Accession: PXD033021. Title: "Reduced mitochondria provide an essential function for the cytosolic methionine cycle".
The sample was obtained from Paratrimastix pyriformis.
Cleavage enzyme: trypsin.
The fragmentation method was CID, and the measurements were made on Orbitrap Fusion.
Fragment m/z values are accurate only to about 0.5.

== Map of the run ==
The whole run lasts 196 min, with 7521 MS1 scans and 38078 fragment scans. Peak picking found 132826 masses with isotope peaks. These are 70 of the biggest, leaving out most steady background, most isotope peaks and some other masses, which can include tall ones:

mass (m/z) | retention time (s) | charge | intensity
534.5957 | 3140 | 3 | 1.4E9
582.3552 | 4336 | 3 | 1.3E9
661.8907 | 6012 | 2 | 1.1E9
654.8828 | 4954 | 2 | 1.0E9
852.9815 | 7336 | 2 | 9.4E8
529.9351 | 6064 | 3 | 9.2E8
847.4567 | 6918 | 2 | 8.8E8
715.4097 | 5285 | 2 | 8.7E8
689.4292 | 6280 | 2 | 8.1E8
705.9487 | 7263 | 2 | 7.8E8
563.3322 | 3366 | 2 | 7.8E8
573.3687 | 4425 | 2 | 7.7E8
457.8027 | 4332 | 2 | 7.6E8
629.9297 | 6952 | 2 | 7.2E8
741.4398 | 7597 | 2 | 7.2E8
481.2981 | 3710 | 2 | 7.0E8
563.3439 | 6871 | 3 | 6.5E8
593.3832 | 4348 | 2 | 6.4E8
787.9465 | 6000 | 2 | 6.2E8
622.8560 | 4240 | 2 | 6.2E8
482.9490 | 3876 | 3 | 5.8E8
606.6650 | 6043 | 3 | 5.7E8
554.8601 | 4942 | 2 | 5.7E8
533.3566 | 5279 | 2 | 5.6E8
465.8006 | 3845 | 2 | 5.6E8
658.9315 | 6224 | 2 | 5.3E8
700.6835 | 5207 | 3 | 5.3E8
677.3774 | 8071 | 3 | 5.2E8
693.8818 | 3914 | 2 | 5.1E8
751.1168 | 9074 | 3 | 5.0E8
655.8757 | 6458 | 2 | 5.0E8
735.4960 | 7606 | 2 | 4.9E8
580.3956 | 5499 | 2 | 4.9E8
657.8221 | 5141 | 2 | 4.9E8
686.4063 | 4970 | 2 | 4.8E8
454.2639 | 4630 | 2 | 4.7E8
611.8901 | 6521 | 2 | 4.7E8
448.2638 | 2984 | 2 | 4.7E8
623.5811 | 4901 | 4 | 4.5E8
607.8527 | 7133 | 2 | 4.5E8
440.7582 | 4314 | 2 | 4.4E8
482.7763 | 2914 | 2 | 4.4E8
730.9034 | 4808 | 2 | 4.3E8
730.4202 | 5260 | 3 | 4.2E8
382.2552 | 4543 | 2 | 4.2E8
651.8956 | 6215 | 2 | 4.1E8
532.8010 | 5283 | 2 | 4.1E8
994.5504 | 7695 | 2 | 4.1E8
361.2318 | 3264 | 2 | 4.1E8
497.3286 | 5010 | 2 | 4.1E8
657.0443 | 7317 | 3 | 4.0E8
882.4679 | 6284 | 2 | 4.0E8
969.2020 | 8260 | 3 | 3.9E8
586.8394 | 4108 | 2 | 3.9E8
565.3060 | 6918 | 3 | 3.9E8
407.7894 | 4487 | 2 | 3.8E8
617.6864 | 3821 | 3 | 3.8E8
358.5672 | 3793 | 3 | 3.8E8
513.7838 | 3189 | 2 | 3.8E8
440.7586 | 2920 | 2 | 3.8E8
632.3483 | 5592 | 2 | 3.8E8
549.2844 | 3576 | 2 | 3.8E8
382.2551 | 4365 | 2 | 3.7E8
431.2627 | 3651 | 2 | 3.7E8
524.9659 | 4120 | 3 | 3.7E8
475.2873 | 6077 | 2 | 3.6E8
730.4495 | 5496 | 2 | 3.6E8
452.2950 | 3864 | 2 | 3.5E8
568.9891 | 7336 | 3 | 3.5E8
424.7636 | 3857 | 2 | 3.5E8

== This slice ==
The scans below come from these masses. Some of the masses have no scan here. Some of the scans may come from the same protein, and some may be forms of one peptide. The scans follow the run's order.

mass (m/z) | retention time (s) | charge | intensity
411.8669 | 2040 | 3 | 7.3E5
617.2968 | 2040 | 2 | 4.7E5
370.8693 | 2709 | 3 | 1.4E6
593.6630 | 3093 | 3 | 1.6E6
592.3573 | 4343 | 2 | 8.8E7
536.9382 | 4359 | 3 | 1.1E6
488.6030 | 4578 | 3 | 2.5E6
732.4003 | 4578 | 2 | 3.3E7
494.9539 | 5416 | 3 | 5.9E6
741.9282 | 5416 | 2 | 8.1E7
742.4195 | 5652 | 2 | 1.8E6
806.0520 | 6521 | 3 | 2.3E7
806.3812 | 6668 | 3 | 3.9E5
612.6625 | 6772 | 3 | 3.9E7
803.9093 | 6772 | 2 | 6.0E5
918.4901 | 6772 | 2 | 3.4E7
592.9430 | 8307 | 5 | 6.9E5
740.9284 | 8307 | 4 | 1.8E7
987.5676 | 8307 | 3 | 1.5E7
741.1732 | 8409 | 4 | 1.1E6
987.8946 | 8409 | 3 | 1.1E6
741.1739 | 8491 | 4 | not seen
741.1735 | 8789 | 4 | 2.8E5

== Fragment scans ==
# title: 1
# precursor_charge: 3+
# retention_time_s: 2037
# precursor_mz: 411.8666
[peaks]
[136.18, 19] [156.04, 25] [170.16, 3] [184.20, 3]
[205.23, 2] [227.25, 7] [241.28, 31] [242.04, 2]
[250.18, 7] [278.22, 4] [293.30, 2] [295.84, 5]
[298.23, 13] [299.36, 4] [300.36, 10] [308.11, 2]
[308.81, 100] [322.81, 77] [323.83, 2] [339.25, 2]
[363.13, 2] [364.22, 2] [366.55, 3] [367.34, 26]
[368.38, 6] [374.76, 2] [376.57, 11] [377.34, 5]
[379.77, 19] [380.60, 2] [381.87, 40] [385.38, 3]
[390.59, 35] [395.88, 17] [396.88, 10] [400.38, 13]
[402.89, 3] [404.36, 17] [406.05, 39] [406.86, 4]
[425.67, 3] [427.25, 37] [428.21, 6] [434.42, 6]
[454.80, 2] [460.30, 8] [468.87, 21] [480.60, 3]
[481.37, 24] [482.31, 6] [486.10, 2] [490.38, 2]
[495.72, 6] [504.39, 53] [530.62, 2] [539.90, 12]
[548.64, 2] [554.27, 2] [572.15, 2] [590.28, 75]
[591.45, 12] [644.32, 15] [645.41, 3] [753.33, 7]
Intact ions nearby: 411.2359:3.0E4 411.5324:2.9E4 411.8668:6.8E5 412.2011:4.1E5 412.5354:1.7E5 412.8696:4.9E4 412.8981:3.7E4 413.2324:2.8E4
Explained peaks: b3++ 322.81 | y5 590.28 | b6++ 504.39 | prec-H2O+++ 406.05 | y4 427.25 | b2++ 241.28 | b1 367.34 | y1 156.04 | b2 481.37 | b5++ 468.87 | imm(Y) 136.18 | b4++ 404.36 | b3 644.32 | y3 298.23 | b7++ 539.90 | y5 13C 591.45 | y2 227.25 | y6 753.33 | y4 13C 428.21 | b1 13C 368.38 | y7++ 434.42 | b2 13C 482.31 | y5++ 295.84 | b1++ 184.20 | b3 13C 645.41 | a1 339.25
Possible peptides: {"(+229.16)-HNYYEAAH": 0.99}

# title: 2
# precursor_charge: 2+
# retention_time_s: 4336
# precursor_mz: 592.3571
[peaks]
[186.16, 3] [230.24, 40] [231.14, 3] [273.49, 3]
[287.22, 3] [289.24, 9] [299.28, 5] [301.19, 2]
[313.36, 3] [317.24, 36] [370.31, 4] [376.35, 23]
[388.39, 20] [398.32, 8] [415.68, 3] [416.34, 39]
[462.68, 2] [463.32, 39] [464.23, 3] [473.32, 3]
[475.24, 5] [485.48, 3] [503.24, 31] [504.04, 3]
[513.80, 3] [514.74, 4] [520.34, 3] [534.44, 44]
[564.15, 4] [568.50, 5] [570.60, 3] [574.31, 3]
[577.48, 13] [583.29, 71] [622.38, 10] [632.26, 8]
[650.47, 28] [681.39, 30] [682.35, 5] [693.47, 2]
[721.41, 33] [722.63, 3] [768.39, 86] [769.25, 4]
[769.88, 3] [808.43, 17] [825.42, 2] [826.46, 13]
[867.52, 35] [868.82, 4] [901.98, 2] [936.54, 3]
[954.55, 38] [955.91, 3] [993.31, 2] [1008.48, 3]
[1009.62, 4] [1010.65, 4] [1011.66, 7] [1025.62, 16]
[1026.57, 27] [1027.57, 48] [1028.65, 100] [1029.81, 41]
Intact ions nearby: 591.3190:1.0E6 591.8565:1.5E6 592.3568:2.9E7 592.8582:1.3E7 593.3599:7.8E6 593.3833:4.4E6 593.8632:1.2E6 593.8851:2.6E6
Explained peaks: y5 768.39 | prec-H2O++ 583.29 | y3 534.44 | y2 463.32 | b2 416.34 | b1 317.24 | y6 867.52 | b5 721.41 | b3 503.24 | y4 681.39 | b4 650.47 | y1 376.35 | a2 388.39 | b6 808.43 | a4 622.38 | a1 289.24 | b4-H2O 632.26 | b2-H2O 398.32 | y4 13C 682.35 | a3 475.24 | y5 13C 769.25 | y2 13C 464.23 | a5 693.47
Possible peptides: {"(+229.16)-SVSFASK(+229.16)": 0.99}

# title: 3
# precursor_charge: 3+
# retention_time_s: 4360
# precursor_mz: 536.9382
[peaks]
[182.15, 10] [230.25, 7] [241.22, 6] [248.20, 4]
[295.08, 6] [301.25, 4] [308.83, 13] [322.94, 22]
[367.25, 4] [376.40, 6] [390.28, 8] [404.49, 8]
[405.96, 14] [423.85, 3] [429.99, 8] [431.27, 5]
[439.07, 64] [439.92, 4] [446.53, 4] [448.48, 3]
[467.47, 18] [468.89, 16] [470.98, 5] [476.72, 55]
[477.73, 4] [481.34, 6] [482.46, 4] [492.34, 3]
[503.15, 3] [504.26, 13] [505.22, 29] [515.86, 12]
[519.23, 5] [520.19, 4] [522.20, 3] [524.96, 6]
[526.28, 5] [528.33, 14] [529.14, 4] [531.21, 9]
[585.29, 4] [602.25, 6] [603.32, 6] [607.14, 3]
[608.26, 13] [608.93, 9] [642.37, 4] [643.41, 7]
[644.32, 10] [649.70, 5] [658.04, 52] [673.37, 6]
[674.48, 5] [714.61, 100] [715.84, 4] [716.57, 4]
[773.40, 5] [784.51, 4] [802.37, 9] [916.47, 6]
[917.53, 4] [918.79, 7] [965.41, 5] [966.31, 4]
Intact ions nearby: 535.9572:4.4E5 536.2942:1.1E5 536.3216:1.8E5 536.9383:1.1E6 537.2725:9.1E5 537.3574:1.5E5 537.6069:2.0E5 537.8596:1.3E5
Relative to scan 1, the neutral mass is about 375.21 Da heavier. Shared peaks include scan 1's b1, b2, b3, b3++, b4++, b5++ and b6++. Shifted by that mass: scan 1's y2 to 602.25 (y5 here), y3 to 673.37 (y6 here), y4 to 802.37 (y7 here), y5 to 965.41 (y8 here).
Explained peaks: b10++ 714.61 | b9+++ 439.07 | b10+++ 476.72 | b9++ 658.04 | b3++ 322.94 | b5++ 468.89 | b8+++ 405.96 | b6++ 504.26 | b8++ 608.26 | b3 644.32 | y1 182.15 | y7 802.37 | b4++ 404.49 | y2 295.08 | y6 673.37 | b2 481.34 | y5 602.25 | y8 965.41 | b1 367.25 | y8 13C 966.31
Possible peptides: {"(+229.16)-HNYYEAAHVIY": 0.99}

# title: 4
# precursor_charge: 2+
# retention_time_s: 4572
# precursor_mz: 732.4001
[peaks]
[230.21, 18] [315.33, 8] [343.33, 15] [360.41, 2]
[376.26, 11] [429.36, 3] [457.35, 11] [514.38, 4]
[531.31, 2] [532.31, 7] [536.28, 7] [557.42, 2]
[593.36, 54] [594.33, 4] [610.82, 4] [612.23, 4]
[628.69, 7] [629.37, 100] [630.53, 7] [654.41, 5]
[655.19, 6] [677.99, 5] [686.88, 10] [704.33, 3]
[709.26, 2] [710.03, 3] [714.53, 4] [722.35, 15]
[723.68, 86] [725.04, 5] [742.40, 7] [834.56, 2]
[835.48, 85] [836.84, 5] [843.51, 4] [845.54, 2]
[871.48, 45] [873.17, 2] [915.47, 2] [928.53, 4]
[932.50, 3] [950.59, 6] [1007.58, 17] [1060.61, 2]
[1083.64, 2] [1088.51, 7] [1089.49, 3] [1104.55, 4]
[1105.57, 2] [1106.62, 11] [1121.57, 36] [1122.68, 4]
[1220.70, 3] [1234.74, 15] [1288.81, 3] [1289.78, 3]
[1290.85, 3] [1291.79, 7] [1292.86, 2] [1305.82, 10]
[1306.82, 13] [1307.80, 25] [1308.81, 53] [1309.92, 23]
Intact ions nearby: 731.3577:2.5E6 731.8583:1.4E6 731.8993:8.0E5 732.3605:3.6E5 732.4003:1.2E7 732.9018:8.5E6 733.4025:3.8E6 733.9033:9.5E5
Explained peaks: b4 629.37 | prec-H2O++ 723.68 | y5 835.48 | y3 593.36 | b6 871.48 | y8 1121.57 | y7 1007.58 | y4 722.35 | b1 343.33 | b2 457.35 | y1 376.26 | a1 315.33 | b8 1088.51 | b4 13C 630.53 | b5 742.40 | y2 536.28 | y6 950.59 | b7 928.53 | y8 13C 1122.68 | b3 514.38 | y8-NH3 1104.55 | y3 13C 594.33 | a5 714.53 | a6 843.51 | y4-H2O 704.33 | y6-H2O 932.50 | a2 429.36 | b8 13C 1089.49 | a8 1060.61 | y8-NH3 13C 1105.57
Possible peptides: {"(+229.16)-LNGDIEGC(+57.02)K(+229.16)": 0.99}

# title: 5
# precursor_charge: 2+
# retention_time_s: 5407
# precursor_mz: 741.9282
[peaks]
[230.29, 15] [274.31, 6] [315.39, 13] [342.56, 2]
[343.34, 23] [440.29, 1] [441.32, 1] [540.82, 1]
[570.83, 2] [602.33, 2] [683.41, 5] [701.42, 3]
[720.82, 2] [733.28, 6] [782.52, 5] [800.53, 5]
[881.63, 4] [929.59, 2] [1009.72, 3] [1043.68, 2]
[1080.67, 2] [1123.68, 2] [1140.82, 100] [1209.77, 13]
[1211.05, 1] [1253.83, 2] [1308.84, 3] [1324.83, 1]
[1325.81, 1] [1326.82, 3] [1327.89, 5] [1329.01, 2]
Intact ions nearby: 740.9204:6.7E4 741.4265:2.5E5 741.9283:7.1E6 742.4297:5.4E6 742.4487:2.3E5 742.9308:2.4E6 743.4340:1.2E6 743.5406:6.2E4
Explained peaks: y10 1140.82 | b1 343.34 | b9 1209.77 | a1 315.39 | y2 274.31 | y7 800.53 | b6 881.63 | y6 701.42 | b7 1009.72 | b10 1308.84 | b8 1080.67
Possible peptides: {"(+229.16)-IPNEVVQAEVR": 0.99}

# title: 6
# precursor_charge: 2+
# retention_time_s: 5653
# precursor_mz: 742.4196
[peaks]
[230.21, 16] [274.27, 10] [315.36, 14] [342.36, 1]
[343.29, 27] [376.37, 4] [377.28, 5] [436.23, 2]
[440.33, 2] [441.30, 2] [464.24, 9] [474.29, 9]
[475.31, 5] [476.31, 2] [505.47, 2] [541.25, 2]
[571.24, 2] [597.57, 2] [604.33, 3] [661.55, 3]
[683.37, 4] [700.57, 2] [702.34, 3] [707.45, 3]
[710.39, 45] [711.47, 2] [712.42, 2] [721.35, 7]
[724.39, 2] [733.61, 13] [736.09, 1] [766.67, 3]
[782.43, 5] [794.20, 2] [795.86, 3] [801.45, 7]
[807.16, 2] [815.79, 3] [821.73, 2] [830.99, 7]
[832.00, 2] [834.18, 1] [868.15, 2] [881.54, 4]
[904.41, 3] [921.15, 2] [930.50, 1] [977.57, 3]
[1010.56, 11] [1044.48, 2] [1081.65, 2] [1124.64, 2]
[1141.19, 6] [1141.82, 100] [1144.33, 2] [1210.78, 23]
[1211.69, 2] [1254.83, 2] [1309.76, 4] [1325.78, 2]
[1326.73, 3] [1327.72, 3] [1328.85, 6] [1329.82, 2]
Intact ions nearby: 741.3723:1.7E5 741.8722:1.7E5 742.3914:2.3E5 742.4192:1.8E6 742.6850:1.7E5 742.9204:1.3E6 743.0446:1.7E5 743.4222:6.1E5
Against scan 5, the neutral mass is about 0.98 Da heavier. The peaks in common include scan 5's b1, b6 and y2.
Explained peaks: y10 1141.82 | b1 343.29 | b9 1210.78 | a1 315.36 | prec-H2O++ 733.61 | b7 1010.56 | y2 274.27 | y4 474.29 | y7 801.45 | b5 782.43 | b4 683.37 | b10 1309.76 | b6 881.54 | y6 702.34 | y10++ 571.24 | b8 1081.65 | y9 1044.48 | b9 13C 1211.69 | b2 440.33
Possible peptides: {"(+229.16)-IPNEVVQ(+0.98)AEVR": 0.99}

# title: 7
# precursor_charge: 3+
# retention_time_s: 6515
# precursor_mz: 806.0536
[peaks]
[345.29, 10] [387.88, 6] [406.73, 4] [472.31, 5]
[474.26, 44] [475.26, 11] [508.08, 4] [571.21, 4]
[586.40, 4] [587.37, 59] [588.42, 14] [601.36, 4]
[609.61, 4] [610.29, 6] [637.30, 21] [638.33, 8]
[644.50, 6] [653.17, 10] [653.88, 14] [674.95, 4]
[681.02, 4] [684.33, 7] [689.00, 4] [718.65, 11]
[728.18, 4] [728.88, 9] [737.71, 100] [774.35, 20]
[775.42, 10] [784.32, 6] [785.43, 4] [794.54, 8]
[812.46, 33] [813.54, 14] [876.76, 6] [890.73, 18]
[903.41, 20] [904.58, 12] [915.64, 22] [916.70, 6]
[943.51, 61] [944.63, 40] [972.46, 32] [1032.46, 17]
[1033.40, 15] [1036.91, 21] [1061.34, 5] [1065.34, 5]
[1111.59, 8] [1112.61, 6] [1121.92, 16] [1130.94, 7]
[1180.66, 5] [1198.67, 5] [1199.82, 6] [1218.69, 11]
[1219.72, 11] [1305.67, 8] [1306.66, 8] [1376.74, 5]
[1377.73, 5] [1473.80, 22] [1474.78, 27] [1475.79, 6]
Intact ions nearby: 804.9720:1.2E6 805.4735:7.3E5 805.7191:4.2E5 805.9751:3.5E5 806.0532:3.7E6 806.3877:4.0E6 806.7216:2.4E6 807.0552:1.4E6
Explained peaks: y12++ 737.71 | b6 943.51 | b3 587.37 | y4 or b2 474.26 | b6 13C 944.63 | b5 812.46 | y15++ 915.64 | y12 1473.80 | b15++ 1036.91 | y5 637.30 | y6 774.35 | y7 903.41 | b13++ 890.73 | y8 1032.46 | b17++ 1121.92 | b3 13C 588.42 | b5 13C 813.54 | y7 13C 904.58 | y9 1218.69 | y9 13C 1219.72 | y6 13C 775.42 | y10++ 653.17 | y3 345.29 | y5 13C 638.33 | y10 1305.67 | b8 1111.59 | b5-H2O or y13-NH3++ 794.54 | y10 13C 1306.66 | y10-H2O++ 644.50 | y6++ 387.88 | b9 1198.67 | y11 13C 1377.73 | y11 1376.74 | b9-H2O 1180.66 | y11++ 689.00
Possible peptides: {"(+229.16)-EDIPQMPASWEEHYEGLR": 0.99}

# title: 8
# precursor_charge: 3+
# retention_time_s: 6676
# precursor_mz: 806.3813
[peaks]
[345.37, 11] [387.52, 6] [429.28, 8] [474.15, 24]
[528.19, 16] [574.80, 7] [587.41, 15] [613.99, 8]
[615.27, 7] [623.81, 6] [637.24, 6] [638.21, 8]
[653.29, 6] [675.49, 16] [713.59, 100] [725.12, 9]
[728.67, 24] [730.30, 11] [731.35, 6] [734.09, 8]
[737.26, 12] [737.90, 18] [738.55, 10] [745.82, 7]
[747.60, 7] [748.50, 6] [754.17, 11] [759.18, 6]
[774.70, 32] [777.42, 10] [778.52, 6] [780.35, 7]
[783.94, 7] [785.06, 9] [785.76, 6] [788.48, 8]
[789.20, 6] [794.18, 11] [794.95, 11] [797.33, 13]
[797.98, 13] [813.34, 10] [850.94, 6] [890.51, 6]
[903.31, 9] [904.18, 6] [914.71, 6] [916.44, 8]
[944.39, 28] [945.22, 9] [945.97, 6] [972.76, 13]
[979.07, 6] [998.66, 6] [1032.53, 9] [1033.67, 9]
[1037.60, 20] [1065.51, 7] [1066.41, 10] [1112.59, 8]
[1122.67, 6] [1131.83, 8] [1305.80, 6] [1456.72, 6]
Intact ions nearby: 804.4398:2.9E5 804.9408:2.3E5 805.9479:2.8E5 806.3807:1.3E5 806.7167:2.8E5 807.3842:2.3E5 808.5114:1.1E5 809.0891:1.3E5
Relative to scan 7, the neutral mass is about 0.98 Da heavier. Recurring here: that scan's b3, y3, y5, y6, y7, y8, y10++ and y12++.
Explained peaks: y6 774.70 | b6 944.39 | y4 or b2 474.15 | b3 587.41 | y16++ or b14++ 972.76 | y12++ 737.26 | y3 345.37 | b5 813.34 | y7 903.31 | y8 1032.53 | b6 13C 945.22 | b8 1112.59 | b16++ 1065.51 | y5 637.24 | y10++ 653.29 | y7 13C 904.18
Possible peptides: {"(+229.16)-EDIPQ(+0.98)MPASWEEHYEGLR": 0.95}

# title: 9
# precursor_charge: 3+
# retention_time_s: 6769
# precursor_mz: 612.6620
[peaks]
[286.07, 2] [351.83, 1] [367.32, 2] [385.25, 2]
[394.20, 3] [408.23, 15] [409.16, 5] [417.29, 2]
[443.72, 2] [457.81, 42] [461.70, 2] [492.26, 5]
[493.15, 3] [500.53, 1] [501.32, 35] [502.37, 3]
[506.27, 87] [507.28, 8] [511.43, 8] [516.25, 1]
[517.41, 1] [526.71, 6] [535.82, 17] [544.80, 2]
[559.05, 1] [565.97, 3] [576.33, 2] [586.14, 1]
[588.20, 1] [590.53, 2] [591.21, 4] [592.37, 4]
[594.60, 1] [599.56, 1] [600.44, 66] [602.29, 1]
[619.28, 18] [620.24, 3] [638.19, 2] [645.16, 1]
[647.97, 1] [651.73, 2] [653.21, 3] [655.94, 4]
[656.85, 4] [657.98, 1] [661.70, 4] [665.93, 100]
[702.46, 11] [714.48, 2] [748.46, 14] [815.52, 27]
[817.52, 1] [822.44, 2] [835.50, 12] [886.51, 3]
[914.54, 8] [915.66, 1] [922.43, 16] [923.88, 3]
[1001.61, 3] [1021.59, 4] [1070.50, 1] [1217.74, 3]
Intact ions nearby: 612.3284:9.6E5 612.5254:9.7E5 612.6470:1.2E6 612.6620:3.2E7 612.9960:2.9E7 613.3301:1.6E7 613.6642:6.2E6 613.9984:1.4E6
Explained peaks: b12++ 665.93 | y4 506.27 | b11-H2O++ 600.44 | b8++ 457.81 | b9++ 501.32 | b7 815.52 | y5 619.28 | b10-H2O++ 535.82 | y8 922.43 | b7++ 408.23 | y6 748.46 | y7 835.50 | b6 702.46 | y4 13C 507.28 | b8 914.54 | y9++ 511.43 | b12-H2O++ 656.85 | y9 1021.59 | b9 1001.61 | b11 1217.74 | y5 13C 620.24 | b15-H2O++ 822.44 | y8++ 461.70 | b8 13C 915.66
Possible peptides: {"(+229.16)-DATAGGIVSSEIPSFR": 0.99}

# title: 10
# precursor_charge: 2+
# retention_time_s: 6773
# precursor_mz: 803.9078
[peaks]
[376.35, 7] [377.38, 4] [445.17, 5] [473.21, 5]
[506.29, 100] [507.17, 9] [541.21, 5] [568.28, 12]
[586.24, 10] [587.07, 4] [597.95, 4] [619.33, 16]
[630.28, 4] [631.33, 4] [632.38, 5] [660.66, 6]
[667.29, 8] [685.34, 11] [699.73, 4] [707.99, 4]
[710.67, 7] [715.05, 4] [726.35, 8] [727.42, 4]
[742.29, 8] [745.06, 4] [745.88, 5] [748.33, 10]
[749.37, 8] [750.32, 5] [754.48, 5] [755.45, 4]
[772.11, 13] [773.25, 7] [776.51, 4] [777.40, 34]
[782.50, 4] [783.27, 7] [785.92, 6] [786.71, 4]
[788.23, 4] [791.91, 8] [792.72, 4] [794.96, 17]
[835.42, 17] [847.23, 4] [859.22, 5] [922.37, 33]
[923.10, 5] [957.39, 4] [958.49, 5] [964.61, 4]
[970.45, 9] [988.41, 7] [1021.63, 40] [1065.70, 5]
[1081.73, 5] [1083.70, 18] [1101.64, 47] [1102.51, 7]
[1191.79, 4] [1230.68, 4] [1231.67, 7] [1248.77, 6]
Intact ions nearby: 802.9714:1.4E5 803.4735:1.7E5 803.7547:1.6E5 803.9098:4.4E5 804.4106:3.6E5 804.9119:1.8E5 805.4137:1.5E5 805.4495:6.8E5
Compared with scan 9, the neutral mass is about 229.16 Da lighter. Shared peaks include scan 9's y4, y5, y6, y7, y8 and y9. Moved by the same mass: scan 9's b6 to 473.21, b7 to 586.24, b8 to 685.34, b11 to 988.41.
Explained peaks: y4 506.29 | b12 1101.64 | y9 1021.63 | y8 922.37 | prec-H2O++ 794.96 | y7 835.42 | y5 619.33 | b7-H2O 568.28 | b8 685.34 | b7 586.24 | y6 748.33 | b11-H2O 970.45 | y4 13C 507.17 | b8-H2O 667.29 | y12-NH3 1231.67 | b11 988.41 | b12 13C 1102.51 | y12 1248.77 | b6 473.21 | a6 445.17 | y12-H2O 1230.68 | b7 13C 587.07
Possible peptides: {"DATAGGIVSSEIPSFR": 0.99}

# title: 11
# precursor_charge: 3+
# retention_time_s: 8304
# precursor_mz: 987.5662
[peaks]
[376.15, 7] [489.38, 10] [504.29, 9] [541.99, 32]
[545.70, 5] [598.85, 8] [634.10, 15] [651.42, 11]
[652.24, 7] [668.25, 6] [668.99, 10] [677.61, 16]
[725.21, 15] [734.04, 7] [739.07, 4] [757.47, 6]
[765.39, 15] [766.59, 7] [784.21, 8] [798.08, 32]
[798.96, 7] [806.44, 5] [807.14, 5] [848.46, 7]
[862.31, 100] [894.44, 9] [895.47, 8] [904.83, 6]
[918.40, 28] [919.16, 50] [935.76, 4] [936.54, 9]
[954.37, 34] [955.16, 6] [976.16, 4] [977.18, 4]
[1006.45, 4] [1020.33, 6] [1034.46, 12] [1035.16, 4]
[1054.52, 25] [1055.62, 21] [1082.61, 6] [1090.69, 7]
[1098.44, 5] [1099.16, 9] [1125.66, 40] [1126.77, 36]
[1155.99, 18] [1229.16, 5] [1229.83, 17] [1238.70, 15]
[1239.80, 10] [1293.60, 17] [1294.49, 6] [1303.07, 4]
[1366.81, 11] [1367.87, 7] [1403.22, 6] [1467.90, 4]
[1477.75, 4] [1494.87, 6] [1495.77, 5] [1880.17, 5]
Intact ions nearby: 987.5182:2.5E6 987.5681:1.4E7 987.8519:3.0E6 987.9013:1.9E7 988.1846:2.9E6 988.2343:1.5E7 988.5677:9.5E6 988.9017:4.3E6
Explained peaks: b12++ 862.31 | y7 1125.66 | b14++ 954.37 | b11++ 798.08 | b6++ 541.99 | b13++ 918.40 | y6 1054.52 | y6 13C 1055.62 | b17++ 1155.99 | b19++ 1293.60 | b9++ 677.61 | y4 765.39 | b10-H2O++ 725.21 | b8++ 634.10 | y8 1238.70 | b15++ 1034.46 | y3 651.42 | y9 1366.81 | y8 13C 1239.80 | y5 894.44 | y2 504.29 | b7++ 598.85 | y1 376.15 | b10++ 734.04 | y9 13C 1367.87 | y4 13C 766.59 | b3 757.47 | y10 1494.87 | b6 1082.61 | b18++ 1229.16 | y10 13C 1495.77 | y10-H2O++ 739.07 | y10-NH3 1477.75
Possible peptides: {"(+229.16)-LGK(+229.16)PIDIASIQQIAC(+57.02)ENFQK(+229.16)": 0.99}

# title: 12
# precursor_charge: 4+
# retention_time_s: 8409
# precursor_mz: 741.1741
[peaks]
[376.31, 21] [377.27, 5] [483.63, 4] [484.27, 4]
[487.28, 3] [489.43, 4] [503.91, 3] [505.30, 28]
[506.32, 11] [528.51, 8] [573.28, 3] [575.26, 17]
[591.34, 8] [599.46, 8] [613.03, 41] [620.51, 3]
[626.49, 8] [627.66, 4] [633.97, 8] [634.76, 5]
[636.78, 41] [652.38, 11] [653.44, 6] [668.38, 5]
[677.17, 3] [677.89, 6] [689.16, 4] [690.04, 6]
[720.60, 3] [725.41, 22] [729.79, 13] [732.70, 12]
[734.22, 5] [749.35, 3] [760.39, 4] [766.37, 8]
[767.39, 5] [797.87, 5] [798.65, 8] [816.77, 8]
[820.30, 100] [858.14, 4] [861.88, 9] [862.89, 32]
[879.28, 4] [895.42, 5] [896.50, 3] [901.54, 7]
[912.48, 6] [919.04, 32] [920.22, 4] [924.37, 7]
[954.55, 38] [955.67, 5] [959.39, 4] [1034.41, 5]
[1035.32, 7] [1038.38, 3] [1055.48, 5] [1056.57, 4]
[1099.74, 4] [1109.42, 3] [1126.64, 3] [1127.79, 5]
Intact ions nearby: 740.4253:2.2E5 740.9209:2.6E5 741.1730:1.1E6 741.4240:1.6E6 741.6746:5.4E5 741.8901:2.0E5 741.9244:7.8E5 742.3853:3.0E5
Compared with scan 11, this peptide measures about 0.99 Da heavier. Shared peaks include scan 11's b8++, b12++, b14++ and y1.
Explained peaks: b14++ 954.55 | b13++ 919.04 | y2 505.30 | b10-NH3++ or b10-H2O++ 725.41 | y1 376.31 | y2 13C 506.32 | y3 652.38 | b12++ 861.88 | b8++ 633.97 | y4 766.37 | y3 13C 653.44 | y4 13C 767.39 | y1 13C 377.27 | y5 895.42 | y6 1055.48 | y6 13C 1056.57 | y5 13C 896.50 | y7 1126.64
Possible peptides: {"(+229.16)-LGK(+229.16)PIDIASIQQIAC(+57.02)ENFQ(+0.98)K(+229.16)": 0.98}

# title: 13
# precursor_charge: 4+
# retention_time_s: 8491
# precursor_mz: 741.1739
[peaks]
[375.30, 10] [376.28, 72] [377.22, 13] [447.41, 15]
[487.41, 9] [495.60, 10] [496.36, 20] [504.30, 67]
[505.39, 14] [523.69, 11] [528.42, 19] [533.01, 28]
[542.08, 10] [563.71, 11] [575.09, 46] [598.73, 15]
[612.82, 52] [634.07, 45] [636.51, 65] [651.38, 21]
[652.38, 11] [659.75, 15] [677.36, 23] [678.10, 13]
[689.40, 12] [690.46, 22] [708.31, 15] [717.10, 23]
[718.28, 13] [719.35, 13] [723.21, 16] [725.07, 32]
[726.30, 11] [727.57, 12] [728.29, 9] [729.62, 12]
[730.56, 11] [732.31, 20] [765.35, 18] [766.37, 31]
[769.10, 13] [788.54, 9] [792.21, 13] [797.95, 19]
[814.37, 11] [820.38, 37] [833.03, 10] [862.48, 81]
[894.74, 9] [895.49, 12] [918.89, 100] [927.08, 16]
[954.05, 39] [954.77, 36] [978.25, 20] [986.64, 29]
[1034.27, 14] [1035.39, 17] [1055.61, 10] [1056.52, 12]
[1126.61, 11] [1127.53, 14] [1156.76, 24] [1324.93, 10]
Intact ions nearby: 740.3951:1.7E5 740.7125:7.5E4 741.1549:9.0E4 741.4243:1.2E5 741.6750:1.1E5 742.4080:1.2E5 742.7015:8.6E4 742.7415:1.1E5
Same precursor as scan 12. A modification may sit on another residue here, which would move the fragments between the two sites. Shared peaks include that scan's b8++, b13++, b14++, y1, y4, y5, y6 and y7.
Explained peaks: b13++ 918.89 | b12++ 862.48 | y1 376.28 | y2 504.30 | b8++ 634.07 | b14++ 954.05 | b10-H2O++ 725.07 | y4 766.37 | b9++ 677.36 | y3 651.38 | y6++ 528.42 | b11++ 797.95 | y2 13C 505.39 | b15++ 1034.27 | y1 13C 377.22 | y5 895.49 | y7++ 563.71 | y3 13C 652.38 | y7 1126.61 | y6 1055.61 | b6++ 542.08
Possible peptides: {"(+229.16)-LGK(+229.16)PIDIASIQQIAC(+57.02)EN(+0.98)FQK(+229.16)": 0.65, "(+229.16)-LGK(+229.16)PIDIASIQQIAC(+57.02)ENFQ(+0.98)K(+229.16)": 0.30}

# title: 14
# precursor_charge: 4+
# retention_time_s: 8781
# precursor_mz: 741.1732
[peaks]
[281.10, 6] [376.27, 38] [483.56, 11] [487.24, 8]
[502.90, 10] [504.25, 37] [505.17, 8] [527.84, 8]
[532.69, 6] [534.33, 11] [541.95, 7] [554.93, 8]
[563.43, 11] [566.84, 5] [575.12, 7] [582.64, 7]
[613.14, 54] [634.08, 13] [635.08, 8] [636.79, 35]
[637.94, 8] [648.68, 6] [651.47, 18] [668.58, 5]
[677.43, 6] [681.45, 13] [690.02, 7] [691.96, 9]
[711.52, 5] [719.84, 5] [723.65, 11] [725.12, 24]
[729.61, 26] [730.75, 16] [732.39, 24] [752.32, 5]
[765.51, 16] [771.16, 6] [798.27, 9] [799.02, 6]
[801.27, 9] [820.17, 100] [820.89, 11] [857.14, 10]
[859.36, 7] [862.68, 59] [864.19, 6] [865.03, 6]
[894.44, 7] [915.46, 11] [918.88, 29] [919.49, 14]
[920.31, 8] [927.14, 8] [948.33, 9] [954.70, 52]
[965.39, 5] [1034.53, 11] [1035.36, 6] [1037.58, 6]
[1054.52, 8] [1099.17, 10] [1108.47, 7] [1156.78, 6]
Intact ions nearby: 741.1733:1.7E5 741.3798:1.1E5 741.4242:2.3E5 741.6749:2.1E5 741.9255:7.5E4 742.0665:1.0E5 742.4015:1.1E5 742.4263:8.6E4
Explained peaks: b12++ 862.68 | b14++ 954.70 | y1 376.27 | y2 504.25 | a3 729.61 | b10-H2O++ 725.12 | y3 651.47 | y4 765.51 | b13++ 919.49 | b8++ 634.08 | y7++ 563.43 | b15++ 1034.53 | b16++ 1099.17 | b11++ 798.27 | y2-NH3 487.24 | y6 1054.52 | y2 13C 505.17 | y6++ 527.84 | y5 894.44 | y7-NH3 1108.47 | b6++ 541.95 | b9++ 677.43 | y6-NH3 1037.58
Possible peptides: {"(+229.16)-LGK(+229.16)PIDIASIQQ(+0.98)IAC(+57.02)ENFQK(+229.16)": 0.50, "(+229.16)-LGK(+229.16)PIDIASIQ(+0.98)QIAC(+57.02)ENFQK(+229.16)": 0.45}

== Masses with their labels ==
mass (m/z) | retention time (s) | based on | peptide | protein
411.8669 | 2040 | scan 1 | (+229.16)-HNYYEAAH | dihydropyrimidine dehydrogenase (NADP(+)) (A0ABQ8UI72)
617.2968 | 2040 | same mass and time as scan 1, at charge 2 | (+229.16)-HNYYEAAH | dihydropyrimidine dehydrogenase (NADP(+)) (A0ABQ8UI72)
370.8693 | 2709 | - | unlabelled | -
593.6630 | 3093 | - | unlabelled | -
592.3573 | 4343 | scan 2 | (+229.16)-SVSFASK(+229.16) | dihydropyrimidine dehydrogenase (NADP(+)) (A0ABQ8UI72)
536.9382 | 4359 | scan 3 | (+229.16)-HNYYEAAHVIY | dihydropyrimidine dehydrogenase (NADP(+)) (A0ABQ8UI72)
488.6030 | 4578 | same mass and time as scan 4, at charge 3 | (+229.16)-LNGDIEGC(+57.02)K(+229.16) | dihydropyrimidine dehydrogenase (NADP(+)) (A0ABQ8UI72)
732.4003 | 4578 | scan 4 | (+229.16)-LNGDIEGC(+57.02)K(+229.16) | dihydropyrimidine dehydrogenase (NADP(+)) (A0ABQ8UI72)
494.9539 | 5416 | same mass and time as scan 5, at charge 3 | (+229.16)-IPNEVVQAEVR | dihydropyrimidine dehydrogenase (NADP(+)) (A0ABQ8UI72)
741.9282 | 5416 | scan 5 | (+229.16)-IPNEVVQAEVR | dihydropyrimidine dehydrogenase (NADP(+)) (A0ABQ8UI72)
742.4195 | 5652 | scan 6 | (+229.16)-IPNEVVQ(+0.98)AEVR | dihydropyrimidine dehydrogenase (NADP(+)) (A0ABQ8UI72)
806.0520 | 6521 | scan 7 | (+229.16)-EDIPQMPASWEEHYEGLR | dihydropyrimidine dehydrogenase (NADP(+)) (A0ABQ8UI72)
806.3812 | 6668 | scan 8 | (+229.16)-EDIPQ(+0.98)MPASWEEHYEGLR | dihydropyrimidine dehydrogenase (NADP(+)) (A0ABQ8UI72)
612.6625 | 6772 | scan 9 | (+229.16)-DATAGGIVSSEIPSFR | dihydropyrimidine dehydrogenase (NADP(+)) (A0ABQ8UI72)
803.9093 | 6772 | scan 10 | DATAGGIVSSEIPSFR | dihydropyrimidine dehydrogenase (NADP(+)) (A0ABQ8UI72)
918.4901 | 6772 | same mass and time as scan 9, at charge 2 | (+229.16)-DATAGGIVSSEIPSFR | dihydropyrimidine dehydrogenase (NADP(+)) (A0ABQ8UI72)
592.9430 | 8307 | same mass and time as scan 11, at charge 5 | (+229.16)-LGK(+229.16)PIDIASIQQIAC(+57.02)ENFQK(+229.16) | dihydropyrimidine dehydrogenase (NADP(+)) (A0ABQ8UI72)
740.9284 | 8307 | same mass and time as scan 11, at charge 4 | (+229.16)-LGK(+229.16)PIDIASIQQIAC(+57.02)ENFQK(+229.16) | dihydropyrimidine dehydrogenase (NADP(+)) (A0ABQ8UI72)
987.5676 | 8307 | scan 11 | (+229.16)-LGK(+229.16)PIDIASIQQIAC(+57.02)ENFQK(+229.16) | dihydropyrimidine dehydrogenase (NADP(+)) (A0ABQ8UI72)
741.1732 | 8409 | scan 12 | (+229.16)-LGK(+229.16)PIDIASIQQIAC(+57.02)ENFQ(+0.98)K(+229.16) | dihydropyrimidine dehydrogenase (NADP(+)) (A0ABQ8UI72)
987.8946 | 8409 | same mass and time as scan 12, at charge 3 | (+229.16)-LGK(+229.16)PIDIASIQQIAC(+57.02)ENFQ(+0.98)K(+229.16) | dihydropyrimidine dehydrogenase (NADP(+)) (A0ABQ8UI72)
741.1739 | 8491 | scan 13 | (+229.16)-LGK(+229.16)PIDIASIQQIAC(+57.02)EN(+0.98)FQK(+229.16) (site uncertain) | dihydropyrimidine dehydrogenase (NADP(+)) (A0ABQ8UI72)
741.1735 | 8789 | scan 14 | (+229.16)-LGK(+229.16)PIDIASIQQ(+0.98)IAC(+57.02)ENFQK(+229.16) (site uncertain) | dihydropyrimidine dehydrogenase (NADP(+)) (A0ABQ8UI72)

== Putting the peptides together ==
- Scans 1, 2, 3, 4, 5, 6, 7, 8, 9, 10, 11, 12, 13 and 14: 8 peptides of dihydropyrimidine dehydrogenase (NADP(+)) (PAPYR_7651, A0ABQ8UI72). These scans cover residues 46-54, 106-116, 144-163, 213-239, 303-309 and 352-369 of its 1017 residues.